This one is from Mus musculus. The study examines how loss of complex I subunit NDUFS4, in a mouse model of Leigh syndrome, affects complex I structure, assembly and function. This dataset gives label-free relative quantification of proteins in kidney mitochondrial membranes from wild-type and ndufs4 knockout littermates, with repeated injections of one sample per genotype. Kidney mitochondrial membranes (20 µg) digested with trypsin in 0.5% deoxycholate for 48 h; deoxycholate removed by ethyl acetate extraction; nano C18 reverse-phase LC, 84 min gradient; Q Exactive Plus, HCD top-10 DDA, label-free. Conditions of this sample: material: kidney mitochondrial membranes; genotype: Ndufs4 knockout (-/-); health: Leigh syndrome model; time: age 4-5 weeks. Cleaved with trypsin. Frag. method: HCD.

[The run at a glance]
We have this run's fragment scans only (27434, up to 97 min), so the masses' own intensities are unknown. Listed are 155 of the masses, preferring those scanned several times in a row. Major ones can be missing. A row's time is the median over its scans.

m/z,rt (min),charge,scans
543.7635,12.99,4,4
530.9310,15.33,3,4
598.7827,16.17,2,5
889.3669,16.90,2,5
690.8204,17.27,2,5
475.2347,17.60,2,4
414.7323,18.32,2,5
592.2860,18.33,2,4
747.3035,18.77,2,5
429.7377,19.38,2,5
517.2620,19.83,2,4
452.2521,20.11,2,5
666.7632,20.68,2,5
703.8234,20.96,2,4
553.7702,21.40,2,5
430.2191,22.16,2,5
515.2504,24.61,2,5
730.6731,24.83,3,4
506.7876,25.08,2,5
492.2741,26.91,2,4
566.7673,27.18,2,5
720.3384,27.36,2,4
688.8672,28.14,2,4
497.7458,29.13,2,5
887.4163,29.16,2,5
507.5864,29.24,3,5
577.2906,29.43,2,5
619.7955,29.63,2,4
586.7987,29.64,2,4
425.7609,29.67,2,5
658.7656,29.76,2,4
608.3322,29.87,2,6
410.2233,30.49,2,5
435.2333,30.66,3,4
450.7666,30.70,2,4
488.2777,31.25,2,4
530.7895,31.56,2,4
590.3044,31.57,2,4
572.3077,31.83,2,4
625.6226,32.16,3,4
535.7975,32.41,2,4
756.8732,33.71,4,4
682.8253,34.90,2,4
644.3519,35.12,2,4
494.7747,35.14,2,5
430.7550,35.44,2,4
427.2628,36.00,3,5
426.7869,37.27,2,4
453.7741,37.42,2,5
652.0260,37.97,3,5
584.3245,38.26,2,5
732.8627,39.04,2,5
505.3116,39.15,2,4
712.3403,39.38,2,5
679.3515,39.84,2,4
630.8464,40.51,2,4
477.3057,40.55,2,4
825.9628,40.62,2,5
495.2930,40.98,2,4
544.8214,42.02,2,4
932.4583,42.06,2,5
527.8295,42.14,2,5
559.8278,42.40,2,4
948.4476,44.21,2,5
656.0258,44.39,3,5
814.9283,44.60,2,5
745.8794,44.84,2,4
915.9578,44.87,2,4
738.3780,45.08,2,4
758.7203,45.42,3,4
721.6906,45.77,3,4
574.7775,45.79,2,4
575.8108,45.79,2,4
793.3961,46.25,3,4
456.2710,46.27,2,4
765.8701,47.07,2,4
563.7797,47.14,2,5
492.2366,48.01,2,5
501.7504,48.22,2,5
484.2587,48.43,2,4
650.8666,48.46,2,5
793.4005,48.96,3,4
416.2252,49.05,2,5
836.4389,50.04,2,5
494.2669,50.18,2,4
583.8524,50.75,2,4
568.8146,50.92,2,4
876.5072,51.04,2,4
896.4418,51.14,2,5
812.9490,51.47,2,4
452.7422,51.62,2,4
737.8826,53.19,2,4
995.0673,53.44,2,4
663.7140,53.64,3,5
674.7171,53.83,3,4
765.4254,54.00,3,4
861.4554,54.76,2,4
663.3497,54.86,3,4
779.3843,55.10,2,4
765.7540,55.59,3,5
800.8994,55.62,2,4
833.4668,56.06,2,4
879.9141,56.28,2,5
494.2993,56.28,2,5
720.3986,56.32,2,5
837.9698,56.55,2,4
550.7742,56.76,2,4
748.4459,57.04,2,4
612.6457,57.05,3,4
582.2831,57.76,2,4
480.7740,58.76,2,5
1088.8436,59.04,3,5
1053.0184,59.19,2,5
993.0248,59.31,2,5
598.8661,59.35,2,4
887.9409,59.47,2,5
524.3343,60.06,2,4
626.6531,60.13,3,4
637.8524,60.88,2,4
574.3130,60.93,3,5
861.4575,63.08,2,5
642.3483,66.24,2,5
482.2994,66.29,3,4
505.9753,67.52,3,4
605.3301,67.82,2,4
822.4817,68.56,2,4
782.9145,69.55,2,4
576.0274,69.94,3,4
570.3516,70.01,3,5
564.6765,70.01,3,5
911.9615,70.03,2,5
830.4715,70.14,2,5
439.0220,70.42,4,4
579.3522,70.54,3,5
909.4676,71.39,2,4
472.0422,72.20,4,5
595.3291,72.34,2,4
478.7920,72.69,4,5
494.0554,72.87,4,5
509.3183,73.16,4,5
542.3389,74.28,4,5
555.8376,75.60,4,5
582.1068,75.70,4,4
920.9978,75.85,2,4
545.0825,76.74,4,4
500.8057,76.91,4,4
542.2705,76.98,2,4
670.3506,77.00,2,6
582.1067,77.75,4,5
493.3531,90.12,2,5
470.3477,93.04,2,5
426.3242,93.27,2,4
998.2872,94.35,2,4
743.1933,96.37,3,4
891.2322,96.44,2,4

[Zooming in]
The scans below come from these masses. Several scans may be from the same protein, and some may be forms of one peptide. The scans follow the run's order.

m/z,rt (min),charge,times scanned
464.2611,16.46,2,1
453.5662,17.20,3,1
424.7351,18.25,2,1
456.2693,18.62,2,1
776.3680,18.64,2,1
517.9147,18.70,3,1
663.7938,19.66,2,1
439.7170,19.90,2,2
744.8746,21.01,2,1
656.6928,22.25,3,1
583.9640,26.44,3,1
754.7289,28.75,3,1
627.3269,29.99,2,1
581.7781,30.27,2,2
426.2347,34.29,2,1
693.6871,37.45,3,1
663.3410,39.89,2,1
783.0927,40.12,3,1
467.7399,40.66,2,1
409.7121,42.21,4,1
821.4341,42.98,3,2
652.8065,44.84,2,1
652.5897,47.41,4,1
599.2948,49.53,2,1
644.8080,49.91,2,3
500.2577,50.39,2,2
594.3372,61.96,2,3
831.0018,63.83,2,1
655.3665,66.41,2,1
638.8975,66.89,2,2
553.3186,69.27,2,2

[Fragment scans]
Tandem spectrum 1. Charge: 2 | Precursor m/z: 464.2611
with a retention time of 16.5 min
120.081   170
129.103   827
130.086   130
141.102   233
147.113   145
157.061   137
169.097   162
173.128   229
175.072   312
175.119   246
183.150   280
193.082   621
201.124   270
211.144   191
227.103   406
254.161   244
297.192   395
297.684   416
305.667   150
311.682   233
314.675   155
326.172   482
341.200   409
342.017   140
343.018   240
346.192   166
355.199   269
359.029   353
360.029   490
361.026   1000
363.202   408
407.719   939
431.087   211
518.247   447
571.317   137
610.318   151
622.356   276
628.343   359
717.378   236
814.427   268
What each peak is: y2 +SS at 193.082 | y5 +PEV at 518.247 | y7 +AK at 717.378 | y8 +P at 814.427 | y8^2 at 407.719 | b2 +LP at 211.144 | y2-H2O at 175.072 | a2 at 183.150 | int. PAK at 297.192 | int. PEV at 326.172 | int. KPE at 355.199 | int. PAKPEV at 622.356
Candidates, best first:
1) LPAKPEVSS (probable, 95%)

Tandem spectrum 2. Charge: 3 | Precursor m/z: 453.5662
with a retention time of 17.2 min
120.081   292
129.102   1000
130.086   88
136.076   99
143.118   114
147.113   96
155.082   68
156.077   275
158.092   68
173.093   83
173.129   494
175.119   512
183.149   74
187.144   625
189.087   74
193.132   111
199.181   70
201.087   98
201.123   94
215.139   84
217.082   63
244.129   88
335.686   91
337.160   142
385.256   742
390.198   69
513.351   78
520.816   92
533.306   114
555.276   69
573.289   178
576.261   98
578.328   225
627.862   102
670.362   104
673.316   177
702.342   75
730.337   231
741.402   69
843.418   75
What each peak is: y1 +K at 147.113 | y3 +NE at 390.198 | y5 +AD at 576.261 | y6 +P at 673.316 | y6^2 at 337.160 | b2 +SE at 217.082 | b5 +DKL at 573.289 | y1-H2O at 129.102 | y1-NH3 at 130.086 | b5-H2O at 555.276 | a2 at 189.087
Candidates, best first:
1) SEDKLIPADNEK (probable, 90%)

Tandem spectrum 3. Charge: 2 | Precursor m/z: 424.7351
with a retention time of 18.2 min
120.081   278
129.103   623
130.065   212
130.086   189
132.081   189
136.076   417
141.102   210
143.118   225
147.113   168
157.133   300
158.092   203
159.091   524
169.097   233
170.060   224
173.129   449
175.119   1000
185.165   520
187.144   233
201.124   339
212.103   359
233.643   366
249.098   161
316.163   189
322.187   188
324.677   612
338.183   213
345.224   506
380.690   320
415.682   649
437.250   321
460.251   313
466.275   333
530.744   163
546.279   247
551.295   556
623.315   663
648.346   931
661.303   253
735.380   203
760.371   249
What each peak is: y1 +R at 175.119 | y2 +Y at 338.183 | y3 +V at 437.250 | y4 +N at 551.295 | y5 +P at 648.346 | y5^2 at 324.677 | y6 +S at 735.380 | b2 +IS at 201.124 | y1-NH3 at 158.092 | y5-NH3^2 at 316.163 | a2 at 173.129 | immonium Y at 136.076
Candidates, best first:
1) ISPNVYR (confident, 99%)

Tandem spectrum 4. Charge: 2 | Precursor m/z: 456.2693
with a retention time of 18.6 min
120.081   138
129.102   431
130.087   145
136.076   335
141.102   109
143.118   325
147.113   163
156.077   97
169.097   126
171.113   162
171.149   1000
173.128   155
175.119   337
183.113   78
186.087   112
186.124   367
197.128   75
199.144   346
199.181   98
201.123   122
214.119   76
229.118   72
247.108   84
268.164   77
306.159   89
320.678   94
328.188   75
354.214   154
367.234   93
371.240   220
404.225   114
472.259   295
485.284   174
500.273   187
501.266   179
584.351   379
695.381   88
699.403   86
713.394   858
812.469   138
What each peak is: y1 +R at 175.119 | y3 +PV at 371.240 | y4 +N at 485.284 | y5 +V at 584.351 | y6 +E at 713.394 | y7 +V at 812.469 | b2 +VV at 199.144 | b3 +E at 328.188 | y3-NH3 at 354.214 | y6-H2O at 695.381 | a2 at 171.149 | int. VN-CO at 186.124 | int. PV at 197.128 | int. VE-CO at 201.123 | int. VN at 214.119 | int. VE at 229.118
Candidates, best first:
1) VVEVNPVR (confident, 99%)

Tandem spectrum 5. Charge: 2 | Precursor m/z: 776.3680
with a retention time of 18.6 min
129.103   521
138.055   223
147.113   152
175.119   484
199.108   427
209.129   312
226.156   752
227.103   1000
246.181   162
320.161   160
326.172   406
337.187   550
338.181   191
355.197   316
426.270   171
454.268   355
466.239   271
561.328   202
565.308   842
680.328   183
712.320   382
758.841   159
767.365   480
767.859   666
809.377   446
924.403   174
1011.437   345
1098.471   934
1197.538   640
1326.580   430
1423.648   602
What each peak is: y1 +R at 175.119 | y2 +Y at 338.181 | y3 +Q at 466.239 | y4 +V at 565.308 | y5 +D at 680.328 | y6 +E at 809.377 | y7 +D at 924.403 | y8 +S at 1011.437 | y9 +S at 1098.471 | y10 +V at 1197.538 | y11 +E at 1326.580 | y12 +P at 1423.648 | y12^2 at 712.320 | b2 +KP at 226.156 | b3 +E at 355.197 | b4 +V at 454.268 | b2-NH3 at 209.129 | b3-H2O at 337.187 | a4 at 426.270 | precursor-H2O^2 at 767.365 | precursor-NH3^2 at 767.859 | int. PE-CO at 199.108 | int. PE at 227.103 | int. PEV at 326.172
Candidates, best first:
1) KPEVSSDEDVQYR (confident, 99%)

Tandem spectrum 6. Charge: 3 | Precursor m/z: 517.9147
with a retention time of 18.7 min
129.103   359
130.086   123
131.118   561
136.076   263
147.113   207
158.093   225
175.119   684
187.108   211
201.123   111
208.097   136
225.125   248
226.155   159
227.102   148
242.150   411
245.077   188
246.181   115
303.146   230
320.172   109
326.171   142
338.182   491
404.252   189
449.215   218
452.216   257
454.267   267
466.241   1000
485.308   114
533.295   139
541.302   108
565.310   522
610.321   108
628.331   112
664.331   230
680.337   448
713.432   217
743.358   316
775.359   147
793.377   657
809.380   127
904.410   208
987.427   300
The same neutral mass as scan 5, at another charge and at about the same time. Recurring here: scan 5's b2, b4, y1, y2, y3, y4, y5 and y6.
What each peak is: y1 +R at 175.119 | y2 +Y at 338.182 | y3 +Q at 466.241 | y4 +V at 565.310 | y5 +D at 680.337 | y6 +E at 809.380 | b2 +KP at 226.155 | b4 +EV at 454.267 | b5 +S at 541.302 | b6 +S at 628.331 | b7 +D at 743.358 | b9 +ED at 987.427 | y1-NH3 at 158.093 | y2-H2O at 320.172 | y3-NH3 at 449.215 | b6-H2O at 610.321 | int. VS at 187.108 | int. PE at 227.102 | int. DE at 245.077 | int. PEV at 326.171 | immonium Y at 136.076
Candidates, best first:
1) KPEVSSDEDVQYR (confident, 99%)

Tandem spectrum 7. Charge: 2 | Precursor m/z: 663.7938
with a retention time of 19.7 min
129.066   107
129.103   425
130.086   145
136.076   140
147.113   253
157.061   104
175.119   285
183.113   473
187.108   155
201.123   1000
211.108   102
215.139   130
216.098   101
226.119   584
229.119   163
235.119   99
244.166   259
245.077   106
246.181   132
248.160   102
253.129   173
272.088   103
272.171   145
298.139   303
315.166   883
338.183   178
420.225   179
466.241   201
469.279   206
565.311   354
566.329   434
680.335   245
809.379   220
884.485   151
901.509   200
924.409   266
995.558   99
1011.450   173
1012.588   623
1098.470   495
Compared with scan 5, this peptide measures about 225.15 Da lighter. Shared peaks include scan 5's y1, y2, y3, y4, y5, y6, y7 and y9. Moved by the same mass: that scan's b4 to 229.119 (b2 here).
What each peak is: y1 +R at 175.119 | y2 +Y at 338.183 | y3 +Q at 466.241 | y4 +V at 565.311 | y5 +D at 680.335 | y6 +E at 809.379 | y7 +D at 924.409 | y9 +SS at 1098.470 | b2 +EV at 229.119 | b2-H2O at 211.108 | b3-H2O at 298.139 | a2 at 201.123 | immonium Y at 136.076
Candidates, best first:
1) EVSSDEDVQYR (confident, 99%)

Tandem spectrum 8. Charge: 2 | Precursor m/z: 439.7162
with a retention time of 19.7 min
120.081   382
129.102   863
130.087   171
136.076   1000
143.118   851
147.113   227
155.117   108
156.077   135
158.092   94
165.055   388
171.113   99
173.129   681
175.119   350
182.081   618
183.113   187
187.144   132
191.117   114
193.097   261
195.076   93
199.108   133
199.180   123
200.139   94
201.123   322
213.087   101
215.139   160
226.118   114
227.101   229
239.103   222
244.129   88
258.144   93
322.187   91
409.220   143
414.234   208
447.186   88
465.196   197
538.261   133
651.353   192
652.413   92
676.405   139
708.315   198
What each peak is: y1 +Y at 182.081 | y2 +G at 239.103 | y4 +PE at 465.196 | y6 +KD at 708.315 | b2 +GI at 171.113 | b4 +KD at 414.234 | y4-H2O at 447.186 | b4-NH3^2 at 199.108 | a2 at 143.118 | immonium Y at 136.076
Candidates, best first:
1) GIKDPEGY (probable, 95%)

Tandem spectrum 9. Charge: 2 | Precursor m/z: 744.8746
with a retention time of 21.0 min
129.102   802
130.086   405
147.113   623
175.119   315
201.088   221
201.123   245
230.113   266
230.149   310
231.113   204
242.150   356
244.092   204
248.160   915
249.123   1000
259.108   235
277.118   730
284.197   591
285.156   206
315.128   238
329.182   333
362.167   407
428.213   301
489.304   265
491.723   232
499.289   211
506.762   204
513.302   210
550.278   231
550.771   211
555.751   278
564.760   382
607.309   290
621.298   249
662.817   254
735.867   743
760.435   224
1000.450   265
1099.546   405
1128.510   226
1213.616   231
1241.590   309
What each peak is: y1 +K at 147.113 | y2 +T at 248.160 | y4 +QL at 489.304 | y6 +RD at 760.435 | y8^2 +HD at 506.762 | y9 +S at 1099.546 | y9^2 at 550.278 | b2 +EF at 277.118 | b8 at 1000.450 | b9 +Q at 1128.510 | b9^2 at 564.760 | b10 +L at 1241.590 | b10^2 at 621.298 | y1-H2O at 129.102 | y1-NH3 at 130.086 | y2-H2O at 230.149 | b2-H2O at 259.108 | b8-H2O^2 at 491.723 | b9-H2O^2 at 555.751 | b11-H2O^2 at 662.817 | a2 at 249.123 | precursor-H2O^2 at 735.867 | int. LS at 201.123 | int. QL at 242.150 | int. DQ at 244.092
Candidates, best first:
1) EFLSHDRDQLTK (confident, 99%)

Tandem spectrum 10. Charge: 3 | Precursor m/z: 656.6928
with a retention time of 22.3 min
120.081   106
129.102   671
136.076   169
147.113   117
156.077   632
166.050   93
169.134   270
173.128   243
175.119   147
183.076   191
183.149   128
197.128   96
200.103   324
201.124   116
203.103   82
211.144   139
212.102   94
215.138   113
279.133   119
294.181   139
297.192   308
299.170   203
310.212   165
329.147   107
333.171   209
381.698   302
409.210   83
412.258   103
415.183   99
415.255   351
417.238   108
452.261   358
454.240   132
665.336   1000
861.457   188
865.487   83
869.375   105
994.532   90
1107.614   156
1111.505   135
What each peak is: y1 +H at 156.077 | y4 +PAK at 452.261 | y8 at 865.487 | y9 +E at 994.532 | y10 +I at 1107.614 | b4 at 454.240 | b6 +PN at 665.336 | b6^2 at 333.171 | b7^2 +P at 381.698 | b8 +V at 861.457 | int. KPA at 297.192 | int. PVI at 310.212 | int. IEGD at 415.183
Candidates, best first:
1) ARPEPNPVIEGDLKPAKH (probable, 90%)

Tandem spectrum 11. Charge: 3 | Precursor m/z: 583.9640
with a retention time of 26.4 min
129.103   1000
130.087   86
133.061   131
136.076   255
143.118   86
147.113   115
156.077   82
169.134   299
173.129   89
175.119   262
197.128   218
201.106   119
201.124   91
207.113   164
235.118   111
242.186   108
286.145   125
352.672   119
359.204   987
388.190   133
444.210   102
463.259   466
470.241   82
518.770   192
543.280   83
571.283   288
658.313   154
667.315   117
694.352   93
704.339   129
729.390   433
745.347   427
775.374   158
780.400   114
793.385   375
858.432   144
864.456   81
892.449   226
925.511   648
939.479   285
What each peak is: y1 +R at 175.119 | y3 +PS at 359.204 | y5 +PD at 571.283 | y5^2 at 286.145 | y6 +S at 658.313 | y7 +S at 745.347 | y8 +I at 858.432 | b2 +HP at 235.118 | b8 at 793.385 | b9 +V at 892.449 | b7-H2O at 704.339 | b7-H2O^2 at 352.672 | b8-H2O at 775.374 | b8-H2O^2 at 388.190 | a9 at 864.456 | int. IS-CO at 173.129 | int. IS at 201.124
Candidates, best first:
1) HPAVSETAVISSPDPSR (confident, 99%)

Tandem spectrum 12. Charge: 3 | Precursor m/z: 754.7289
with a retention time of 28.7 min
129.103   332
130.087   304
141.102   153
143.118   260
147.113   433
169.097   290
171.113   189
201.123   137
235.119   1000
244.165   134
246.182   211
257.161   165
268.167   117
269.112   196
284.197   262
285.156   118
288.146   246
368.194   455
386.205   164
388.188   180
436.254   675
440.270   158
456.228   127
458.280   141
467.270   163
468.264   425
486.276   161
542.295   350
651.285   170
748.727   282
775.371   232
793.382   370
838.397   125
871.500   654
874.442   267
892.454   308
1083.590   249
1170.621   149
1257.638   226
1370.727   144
Compared with scan 11, the neutral mass is about 512.29 Da heavier. Shared peaks include that scan's b2, b8 and b9. Shifted by that mass, divided by the ion's charge: that scan's y3 to 871.500 (y8 here), y5 to 1083.590 (y10 here), y5^2 to 542.295 (y10^2 here), y6 to 1170.621 (y11 here), y7 to 1257.638 (y12 here).
What each peak is: y1 +K at 147.113 | y2 +V at 246.182 | y8 at 871.500 | y8^2 at 436.254 | y10 +PD at 1083.590 | y10^2 at 542.295 | y11 +S at 1170.621 | y12 +S at 1257.638 | y13 +I at 1370.727 | b2 +HP at 235.119 | b8 at 793.382 | b9 +V at 892.454 | y1-H2O at 129.103 | y1-NH3 at 130.087 | b3-H2O at 288.146 | b8-H2O at 775.371 | b8-H2O^2 at 388.188 | b9-H2O at 874.442 | precursor-H2O^3 at 748.727 | int. PA-CO at 141.102 | int. AV-CO at 143.118 | int. PA at 169.097 | int. AV at 171.113 | int. IS at 201.123 | int. PAV at 268.167 | int. AVI at 284.197
Candidates, best first:
1) HPAVSETAVISSPDPSRGEVVK (probable, 90%)

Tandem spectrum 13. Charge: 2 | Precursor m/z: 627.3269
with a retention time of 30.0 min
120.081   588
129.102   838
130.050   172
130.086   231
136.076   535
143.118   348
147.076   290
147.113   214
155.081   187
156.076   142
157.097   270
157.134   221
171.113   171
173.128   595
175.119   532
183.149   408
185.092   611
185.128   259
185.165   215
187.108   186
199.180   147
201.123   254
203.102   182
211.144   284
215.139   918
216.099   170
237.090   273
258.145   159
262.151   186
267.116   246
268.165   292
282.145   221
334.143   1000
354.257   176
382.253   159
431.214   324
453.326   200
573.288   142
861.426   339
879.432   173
What each peak is: b8 at 879.432 | y2-H2O at 187.108 | y3-H2O at 258.145 | b8-H2O at 861.426 | b8-H2O^2 at 431.214
Candidates, best first:
1) QNHVVDVSVAVS (possible, 55%)
2) SPSPRSRSHSR (unlikely, 15%)

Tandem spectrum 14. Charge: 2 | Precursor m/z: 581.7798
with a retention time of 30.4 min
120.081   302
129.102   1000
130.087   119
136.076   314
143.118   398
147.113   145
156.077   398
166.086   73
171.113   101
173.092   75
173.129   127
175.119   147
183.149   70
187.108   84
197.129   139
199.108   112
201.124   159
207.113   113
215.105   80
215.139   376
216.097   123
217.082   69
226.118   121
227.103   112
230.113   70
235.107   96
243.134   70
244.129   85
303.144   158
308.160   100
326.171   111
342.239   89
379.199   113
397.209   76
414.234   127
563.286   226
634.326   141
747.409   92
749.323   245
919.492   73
Against scan 8, the neutral mass is about 284.13 Da heavier. Shared peaks include scan 8's b2 and b4. Shifted by that mass: scan 8's y4 to 749.323 (y6 here).
What each peak is: y1 +H at 156.077 | y2 +F at 303.144 | y6 at 749.323 | b2 +GI at 171.113 | b4 +KD at 414.234 | b4-NH3 at 397.209 | a2 at 143.118 | immonium F at 120.081 | immonium Y at 136.076
Candidates, best first:
1) GIKDPEGYFH (likely, 70%)

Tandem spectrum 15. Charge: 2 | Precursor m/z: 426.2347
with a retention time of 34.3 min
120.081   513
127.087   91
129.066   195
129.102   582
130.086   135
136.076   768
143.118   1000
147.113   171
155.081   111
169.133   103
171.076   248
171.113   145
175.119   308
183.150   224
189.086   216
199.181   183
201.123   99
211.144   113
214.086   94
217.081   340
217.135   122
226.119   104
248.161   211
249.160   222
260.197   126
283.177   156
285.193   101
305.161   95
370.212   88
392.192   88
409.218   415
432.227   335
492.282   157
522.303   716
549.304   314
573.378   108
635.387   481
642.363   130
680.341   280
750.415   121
What each peak is: y1 +R at 175.119 | y3 +SF at 409.218 | y4 +I at 522.303 | y5 +I at 635.387 | y6 +D at 750.415 | b2 +TD at 217.081 | y2-NH3 at 305.161 | y3-NH3 at 392.192 | a2 at 189.086 | immonium F at 120.081
Candidates, best first:
1) TDIISFR (confident, 99%)

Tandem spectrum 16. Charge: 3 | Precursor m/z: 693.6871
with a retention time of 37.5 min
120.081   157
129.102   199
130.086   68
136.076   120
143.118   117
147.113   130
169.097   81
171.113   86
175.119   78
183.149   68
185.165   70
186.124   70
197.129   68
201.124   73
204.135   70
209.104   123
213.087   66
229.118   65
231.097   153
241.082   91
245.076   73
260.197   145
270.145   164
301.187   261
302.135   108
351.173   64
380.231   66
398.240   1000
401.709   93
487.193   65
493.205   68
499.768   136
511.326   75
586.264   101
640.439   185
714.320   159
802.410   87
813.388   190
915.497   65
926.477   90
What each peak is: y1 +K at 147.113 | y2 +G at 204.135 | y3 +P at 301.187 | y4 +P at 398.240 | y5 +L at 511.326 | b2 +AH at 209.104 | b4 +YD at 487.193 | b5 +V at 586.264 | b6 +Q at 714.320 | b7 +V at 813.388 | b8 +I at 926.477 | y1-H2O at 129.102 | y1-NH3 at 130.086 | y2-H2O at 186.124 | y4-H2O at 380.231 | int. ID-CO at 201.124 | int. ID at 229.118 | int. DE at 245.076 | immonium Y at 136.076
Candidates, best first:
1) AHYDVQVIDEQGNVLPPGK (confident, 99%)

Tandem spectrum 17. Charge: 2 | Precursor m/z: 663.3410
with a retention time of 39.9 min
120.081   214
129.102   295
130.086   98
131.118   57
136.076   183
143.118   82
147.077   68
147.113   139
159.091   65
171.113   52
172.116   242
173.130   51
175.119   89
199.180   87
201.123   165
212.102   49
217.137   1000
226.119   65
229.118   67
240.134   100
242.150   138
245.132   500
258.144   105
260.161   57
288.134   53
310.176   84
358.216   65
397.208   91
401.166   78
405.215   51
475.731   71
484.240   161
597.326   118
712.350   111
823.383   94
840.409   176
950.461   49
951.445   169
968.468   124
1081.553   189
What each peak is: y1 +K at 147.113 | y2 +Y at 310.176 | y3 +S at 397.208 | y4 +S at 484.240 | y5 +L at 597.326 | y6 +D at 712.350 | y7 +Q at 840.409 | y8 +Q at 968.468 | y9 +L at 1081.553 | b2 +ML at 245.132 | b3 +L at 358.216 | y1-H2O at 129.102 | y1-NH3 at 130.086 | y7-NH3 at 823.383 | y8-H2O at 950.461 | y8-NH3 at 951.445 | y8-H2O^2 at 475.731 | a2 at 217.137 | int. LS-CO at 173.130 | int. LS at 201.123 | int. DL at 229.118 | int. LQ at 242.150 | immonium Y at 136.076
Candidates, best first:
1) MLLQQDLSSYK (confident, 99%)

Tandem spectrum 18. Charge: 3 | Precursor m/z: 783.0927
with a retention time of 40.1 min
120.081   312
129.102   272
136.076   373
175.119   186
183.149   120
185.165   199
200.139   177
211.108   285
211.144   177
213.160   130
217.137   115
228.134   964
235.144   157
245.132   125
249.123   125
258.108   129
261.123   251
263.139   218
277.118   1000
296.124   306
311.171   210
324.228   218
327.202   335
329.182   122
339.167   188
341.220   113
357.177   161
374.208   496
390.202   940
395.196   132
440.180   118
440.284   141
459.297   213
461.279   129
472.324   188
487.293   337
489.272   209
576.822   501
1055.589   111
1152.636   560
What each peak is: y1 +R at 175.119 | y4 +IAI at 472.324 | y10 at 1055.589 | y11 +P at 1152.636 | y11^2 at 576.822 | b2 +VQ at 228.134 | b3 +V at 327.202 | b4 +I at 440.284 | b2-NH3 at 211.108 | a2 at 200.139 | int. QVI at 341.220 | int. GDIA at 357.177
Candidates, best first:
1) VQVIDEQGNVLPPGKEGDIAIR (probable, 90%)

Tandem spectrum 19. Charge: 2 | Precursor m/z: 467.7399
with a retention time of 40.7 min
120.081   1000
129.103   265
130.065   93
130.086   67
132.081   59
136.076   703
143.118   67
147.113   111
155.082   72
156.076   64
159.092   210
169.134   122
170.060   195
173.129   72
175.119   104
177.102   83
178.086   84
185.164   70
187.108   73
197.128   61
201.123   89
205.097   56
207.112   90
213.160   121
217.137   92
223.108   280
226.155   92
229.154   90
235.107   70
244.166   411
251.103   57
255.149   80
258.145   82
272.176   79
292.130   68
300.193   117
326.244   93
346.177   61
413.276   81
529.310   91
What each peak is: y1 +K at 147.113 | y1-H2O at 129.103 | y1-NH3 at 130.086 | y2-H2O at 258.145 | a2 at 272.176 | immonium W at 159.092
Candidates, best first:
1) WLMLDEK (possible, 40%)
2) WRTGTGEK (unlikely, 10%)

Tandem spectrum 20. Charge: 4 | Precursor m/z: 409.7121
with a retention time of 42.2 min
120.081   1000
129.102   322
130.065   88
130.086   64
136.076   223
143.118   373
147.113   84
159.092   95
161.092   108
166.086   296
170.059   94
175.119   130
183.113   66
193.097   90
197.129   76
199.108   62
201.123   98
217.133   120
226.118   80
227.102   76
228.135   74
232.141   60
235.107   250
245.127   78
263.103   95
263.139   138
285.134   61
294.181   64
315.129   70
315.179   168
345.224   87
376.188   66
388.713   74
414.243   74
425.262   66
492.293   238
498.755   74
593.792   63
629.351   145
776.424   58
What each peak is: y1 +R at 175.119 | y2 +G at 232.141 | y3 +I at 345.224 | y4 +F at 492.293 | y5 +H at 629.351 | y5^2 at 315.179 | y6 +F at 776.424 | y6^2 at 388.713 | y8^2 +GY at 498.755 | b4-NH3^2 at 199.108 | a2 at 143.118 | int. PE at 227.102 | int. FH at 285.134 | immonium F at 120.081 | immonium Y at 136.076
Candidates, best first:
1) GIKDPEGYFHFIGR (confident, 99%)

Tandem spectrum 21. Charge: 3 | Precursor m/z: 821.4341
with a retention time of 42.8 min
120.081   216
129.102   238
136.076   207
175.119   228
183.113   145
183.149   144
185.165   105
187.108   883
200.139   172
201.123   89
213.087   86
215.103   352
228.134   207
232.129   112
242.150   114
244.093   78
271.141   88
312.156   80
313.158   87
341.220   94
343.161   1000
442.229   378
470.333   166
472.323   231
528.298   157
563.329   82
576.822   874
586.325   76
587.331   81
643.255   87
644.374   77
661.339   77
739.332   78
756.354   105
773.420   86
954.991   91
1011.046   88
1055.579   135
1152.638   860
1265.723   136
Relative to scan 18, the neutral mass is about 115.02 Da heavier. Recurring here: that scan's y1, y4, y10, y11 and y11^2. Shifted by that mass: scan 18's b2 to 343.161 (b3 here), b3 to 442.229 (b4 here).
What each peak is: y1 +R at 175.119 | y4 +IAI at 472.323 | y6 +GD at 644.374 | y7 +E at 773.420 | y10 +PGK at 1055.579 | y10^2 at 528.298 | y11 +P at 1152.638 | y11^2 at 576.822 | y12 +L at 1265.723 | y19^2 at 1011.046 | b2 +DV at 215.103 | b3 +Q at 343.161 | b4 +V at 442.229 | a2 at 187.108 | int. VQ-CO at 200.139 | int. VQ at 228.134 | int. GNV at 271.141 | int. QVI at 341.220
Candidates, best first:
1) DVQVIDEQGNVLPPGKEGDIAIR (probable, 90%)

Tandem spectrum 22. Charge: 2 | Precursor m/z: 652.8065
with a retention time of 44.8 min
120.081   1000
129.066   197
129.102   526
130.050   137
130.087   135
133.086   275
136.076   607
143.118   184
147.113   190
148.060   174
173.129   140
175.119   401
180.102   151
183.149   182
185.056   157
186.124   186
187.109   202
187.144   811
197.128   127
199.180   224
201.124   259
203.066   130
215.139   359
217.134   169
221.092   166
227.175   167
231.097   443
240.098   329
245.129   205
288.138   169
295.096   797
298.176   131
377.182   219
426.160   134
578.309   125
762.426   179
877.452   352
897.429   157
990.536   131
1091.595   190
What each peak is: y1 +E at 148.060 | y2 +M(+15.99) at 295.096 | b9 at 897.429 | y1-H2O at 130.050 | y2-CH4SO at 231.097 | a2 at 143.118
Candidates, best first:
1) IGPSEVENALM(+15.99)E (likely, 75%)

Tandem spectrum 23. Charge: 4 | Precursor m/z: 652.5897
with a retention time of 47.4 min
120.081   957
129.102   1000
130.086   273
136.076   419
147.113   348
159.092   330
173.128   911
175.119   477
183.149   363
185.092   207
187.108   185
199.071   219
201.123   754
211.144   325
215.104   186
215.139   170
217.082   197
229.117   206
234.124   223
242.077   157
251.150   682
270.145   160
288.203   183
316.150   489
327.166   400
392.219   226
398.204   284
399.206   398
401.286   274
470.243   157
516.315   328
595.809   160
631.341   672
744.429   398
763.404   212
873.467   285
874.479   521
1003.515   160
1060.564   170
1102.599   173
What each peak is: no ion series assigned
Candidates, best first: unassigned

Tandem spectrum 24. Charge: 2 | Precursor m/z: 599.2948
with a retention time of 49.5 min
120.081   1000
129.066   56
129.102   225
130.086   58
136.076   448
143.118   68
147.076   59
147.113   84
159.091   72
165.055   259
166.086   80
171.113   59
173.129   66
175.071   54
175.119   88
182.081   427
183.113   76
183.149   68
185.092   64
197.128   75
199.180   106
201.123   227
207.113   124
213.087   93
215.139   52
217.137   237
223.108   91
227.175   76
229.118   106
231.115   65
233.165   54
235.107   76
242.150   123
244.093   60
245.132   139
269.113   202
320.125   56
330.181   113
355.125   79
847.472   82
Relative to scan 17, this peptide measures about 128.09 Da lighter. Shared peaks include scan 17's b2. Shifted by that mass: that scan's y2 to 182.081 (y1 here), y3 to 269.113 (y2 here).
What each peak is: y1 +Y at 182.081 | y2 +S at 269.113 | b2 +ML at 245.132 | a2 at 217.137 | immonium Y at 136.076
Candidates, best first:
1) MLLQQDLSSY (possible, 60%)

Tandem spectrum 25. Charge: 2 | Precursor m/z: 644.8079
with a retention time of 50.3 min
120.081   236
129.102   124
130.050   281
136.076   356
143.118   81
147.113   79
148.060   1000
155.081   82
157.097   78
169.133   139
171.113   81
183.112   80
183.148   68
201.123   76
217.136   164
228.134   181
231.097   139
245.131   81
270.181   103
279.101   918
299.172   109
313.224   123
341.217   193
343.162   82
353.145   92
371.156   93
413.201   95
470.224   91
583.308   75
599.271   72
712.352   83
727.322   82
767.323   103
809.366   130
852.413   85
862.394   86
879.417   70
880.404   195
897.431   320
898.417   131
What each peak is: y1 +E at 148.060 | y2 +M at 279.101 | b2 +IG at 171.113 | b6 at 583.308 | b7 +E at 712.352 | b9 +NA at 897.431 | y1-H2O at 130.050 | b8-NH3 at 809.366 | b9-H2O at 879.417 | b9-NH3 at 880.404 | a2 at 143.118 | int. GP at 155.081 | int. LM-CO at 217.136 | int. LM at 245.131 | int. NAL at 299.172 | int. VEN at 343.162 | int. GPSE at 371.156 | int. PSEV at 413.201
Candidates, best first:
1) IGPSEVENALME (confident, 99%)

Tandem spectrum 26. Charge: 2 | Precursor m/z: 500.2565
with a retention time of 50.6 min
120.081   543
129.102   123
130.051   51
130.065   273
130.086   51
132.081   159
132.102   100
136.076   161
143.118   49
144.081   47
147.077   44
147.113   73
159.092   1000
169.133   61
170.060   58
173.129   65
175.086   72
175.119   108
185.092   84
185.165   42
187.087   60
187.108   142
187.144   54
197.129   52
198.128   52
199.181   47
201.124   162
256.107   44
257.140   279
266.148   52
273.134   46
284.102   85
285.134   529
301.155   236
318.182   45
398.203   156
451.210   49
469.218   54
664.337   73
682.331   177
What each peak is: y1 +L at 132.102 | y2 +W at 318.182 | b2 +HF at 285.134 | b4 +PS at 469.218 | b6 +VN at 682.331 | b4-H2O at 451.210 | a2 at 257.140 | int. PS at 185.092 | int. SV at 187.108 | int. PSVN at 398.203 | immonium F at 120.081 | immonium W at 159.092
Candidates, best first:
1) HFPSVNWL (probable, 95%)

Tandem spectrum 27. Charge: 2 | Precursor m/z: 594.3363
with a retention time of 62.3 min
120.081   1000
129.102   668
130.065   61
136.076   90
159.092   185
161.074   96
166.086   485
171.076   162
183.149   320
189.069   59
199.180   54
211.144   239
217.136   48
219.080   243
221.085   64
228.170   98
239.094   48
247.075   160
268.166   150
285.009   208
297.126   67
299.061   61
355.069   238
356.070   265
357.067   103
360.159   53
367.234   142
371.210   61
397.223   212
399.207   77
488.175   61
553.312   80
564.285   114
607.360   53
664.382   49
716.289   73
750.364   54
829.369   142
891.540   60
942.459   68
What each peak is: y1 +F at 166.086 | y2 +M at 297.126 | y5 +PIG at 564.285 | y6 +W at 750.364 | b2 +VK at 228.170 | b8 at 891.540 | b2-NH3 at 211.144 | b5-NH3 at 607.360 | int. PIG at 268.166 | int. PIW at 397.223 | int. PIGM at 399.207 | int. PIWPIG at 664.382 | immonium F at 120.081 | immonium W at 159.092
Candidates, best first:
1) VKPIWPIGMF (confident, 98%)

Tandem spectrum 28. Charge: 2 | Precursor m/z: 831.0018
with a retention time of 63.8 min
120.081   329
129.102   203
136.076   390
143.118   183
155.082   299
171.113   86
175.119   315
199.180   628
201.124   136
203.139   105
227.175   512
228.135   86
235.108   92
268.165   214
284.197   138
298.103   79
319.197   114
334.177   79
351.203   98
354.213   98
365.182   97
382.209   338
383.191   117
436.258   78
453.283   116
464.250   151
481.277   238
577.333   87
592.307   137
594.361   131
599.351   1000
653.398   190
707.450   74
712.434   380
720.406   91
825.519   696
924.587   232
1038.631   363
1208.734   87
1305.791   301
What each peak is: y1 +R at 175.119 | y5 at 599.351 | y6 +I at 712.434 | y7 +L at 825.519 | y8 +V at 924.587 | y9 +N at 1038.631 | y11 +GL at 1208.734 | y12 +P at 1305.791 | y12^2 at 653.398 | b2 +IL at 227.175 | a2 at 199.180 | int. GL-CO at 143.118 | int. PG at 155.082 | int. GL at 171.113 | int. LN at 228.135 | int. PGL at 268.165 | int. PGLN at 382.209 | int. PGLNV at 481.277 | int. PGLNVL at 594.361
Candidates, best first:
1) ILEPGLNVLIPVLDR (confident, 99%)

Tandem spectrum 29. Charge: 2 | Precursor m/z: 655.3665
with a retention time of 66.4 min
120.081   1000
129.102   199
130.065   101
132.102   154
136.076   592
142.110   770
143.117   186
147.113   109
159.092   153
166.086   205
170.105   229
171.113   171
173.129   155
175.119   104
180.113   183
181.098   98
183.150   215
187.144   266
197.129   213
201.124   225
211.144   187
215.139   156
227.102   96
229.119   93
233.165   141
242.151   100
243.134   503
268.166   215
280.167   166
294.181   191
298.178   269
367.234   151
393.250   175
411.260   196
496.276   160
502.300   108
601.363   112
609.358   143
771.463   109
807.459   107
What each peak is: y1 +L at 132.102 | b3 +PGI at 268.166 | b4 +V at 367.234 | b5 +E at 496.276 | b6 +L at 609.358 | b8 +PT at 807.459 | y2-H2O at 243.134
Candidates, best first:
1) PGIVELPTLEEL (confident, 99%)

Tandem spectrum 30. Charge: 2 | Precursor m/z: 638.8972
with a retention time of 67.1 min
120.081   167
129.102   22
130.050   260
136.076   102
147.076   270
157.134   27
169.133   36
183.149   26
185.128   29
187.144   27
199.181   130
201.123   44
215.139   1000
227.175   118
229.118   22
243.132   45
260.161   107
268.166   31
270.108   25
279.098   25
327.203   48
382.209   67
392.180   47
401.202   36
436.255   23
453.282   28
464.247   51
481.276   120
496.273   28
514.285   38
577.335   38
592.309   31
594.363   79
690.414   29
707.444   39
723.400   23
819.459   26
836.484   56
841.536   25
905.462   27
What each peak is: y2 +PV at 215.139 | b2 +IL at 227.175 | b8 at 836.484 | b8-NH3 at 819.459 | a2 at 199.181 | int. PGL at 268.166 | int. LNV at 327.203 | int. PGLN at 382.209 | int. PGLNV at 481.276 | int. PGLNVL at 594.363
Candidates, best first:
1) ILEPGLNVLIPV (possible, 55%)

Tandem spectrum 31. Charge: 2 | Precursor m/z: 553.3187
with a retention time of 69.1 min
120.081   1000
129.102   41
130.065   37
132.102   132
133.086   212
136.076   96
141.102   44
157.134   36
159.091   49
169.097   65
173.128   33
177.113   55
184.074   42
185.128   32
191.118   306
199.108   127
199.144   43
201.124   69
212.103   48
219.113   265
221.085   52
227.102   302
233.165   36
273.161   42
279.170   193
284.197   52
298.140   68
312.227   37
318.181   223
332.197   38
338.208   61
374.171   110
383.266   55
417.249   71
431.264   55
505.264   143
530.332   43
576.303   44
What each peak is: y1 +L at 132.102 | y2 +F at 279.170 | y4 +PE at 505.264 | y5 +A at 576.303 | b2 +AF at 219.113 | b3 +V at 318.181 | b4 +V at 417.249 | b5 +L at 530.332 | a2 at 191.118 | int. AP-CO at 141.102 | int. LA-CO at 157.134 | int. AP at 169.097 | int. LA at 185.128 | int. PE-CO at 199.108 | int. VV at 199.144 | int. PE at 227.102 | int. VLA at 284.197 | int. APE at 298.140 | int. VVL at 312.227 | int. PEF at 374.171 | int. VVLA at 383.266 | immonium F at 120.081
Candidates, best first:
1) AFVVLAPEFL (confident, 99%)

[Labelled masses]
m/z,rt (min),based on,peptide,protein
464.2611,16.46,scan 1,LPAKPEVSS,Hadha
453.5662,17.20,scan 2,SEDKLIPADNEK,Dlat
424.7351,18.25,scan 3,ISPNVYR,Ptges2
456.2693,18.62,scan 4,VVEVNPVR,Ptges2
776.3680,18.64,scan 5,KPEVSSDEDVQYR,Hadha
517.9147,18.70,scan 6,KPEVSSDEDVQYR,Hadha
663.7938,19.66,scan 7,EVSSDEDVQYR,Hadha
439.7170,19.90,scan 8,GIKDPEGY,Acsm2
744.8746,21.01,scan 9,EFLSHDRDQLTK,Acsm2
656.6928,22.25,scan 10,ARPEPNPVIEGDLKPAKH,Ndufa8
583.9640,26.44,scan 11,HPAVSETAVISSPDPSR,Acsm2
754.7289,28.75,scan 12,HPAVSETAVISSPDPSRGEVVK,Acsm2
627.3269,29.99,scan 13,QNHVVDVSVAVS (uncertain),"Dlat, if the peptide is right"
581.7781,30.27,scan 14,GIKDPEGYFH (uncertain),"Acsm2, if the peptide is right"
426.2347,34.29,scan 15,TDIISFR,Agxt2
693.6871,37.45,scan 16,AHYDVQVIDEQGNVLPPGK,Acsm2
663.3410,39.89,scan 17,MLLQQDLSSYK,Acsm2
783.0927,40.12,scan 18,VQVIDEQGNVLPPGKEGDIAIR,Acsm2
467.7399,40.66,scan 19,WLMLDEK (only a guess),"Ptges2, if the peptide is right"
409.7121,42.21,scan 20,GIKDPEGYFHFIGR,Acsm2
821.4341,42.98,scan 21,DVQVIDEQGNVLPPGKEGDIAIR,Acsm2
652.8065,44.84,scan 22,IGPSEVENALM(+15.99)E (uncertain),"Acsm2, if the peptide is right"
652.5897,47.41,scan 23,unlabelled,-
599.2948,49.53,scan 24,MLLQQDLSSY (uncertain),"Acsm2, if the peptide is right"
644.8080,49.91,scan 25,IGPSEVENALME,Acsm2
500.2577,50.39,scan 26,HFPSVNWL,Atp6v1a
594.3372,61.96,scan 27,VKPIWPIGMF,Acsm2
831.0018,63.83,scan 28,ILEPGLNVLIPVLDR,Stoml2
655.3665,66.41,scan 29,PGIVELPTLEEL,Ndufa8
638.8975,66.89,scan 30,ILEPGLNVLIPV (uncertain),"Stoml2, if the peptide is right"
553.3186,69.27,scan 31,AFVVLAPEFL,Acsm2

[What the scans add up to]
- Scans 1, 5, 6 and 7: 3 peptides of Trifunctional enzyme subunit alpha, mitochondrial (Hadha, Q8BMS1). These scans cover residues 661-676 of its 763 residues.
- Scans 3 and 4: 2 peptides of Prostaglandin E synthase 2 (Ptges2, Q8BWM0). These scans cover residues 128-135 and 245-251 of its 384 residues. Scan 19 may belong here too.
- Scans 8, 9, 11, 12, 16, 17, 18, 20, 21, 25, 27 and 31: 12 peptides of Acyl-coenzyme A synthetase ACSM2, mitochondrial (Acsm2, Q8K0L3). These scans cover residues 318-328, 389-424, 449-462 and 474-526 of its 575 residues. Scans 14, 22 and 24 may belong here too.
- Scans 10 and 29: 2 peptides of NADH dehydrogenase [ubiquinone] 1 alpha subcomplex subunit 8 (Ndufa8, Q9DCJ5). These scans cover residues 2-13 and 146-163 of its 172 residues.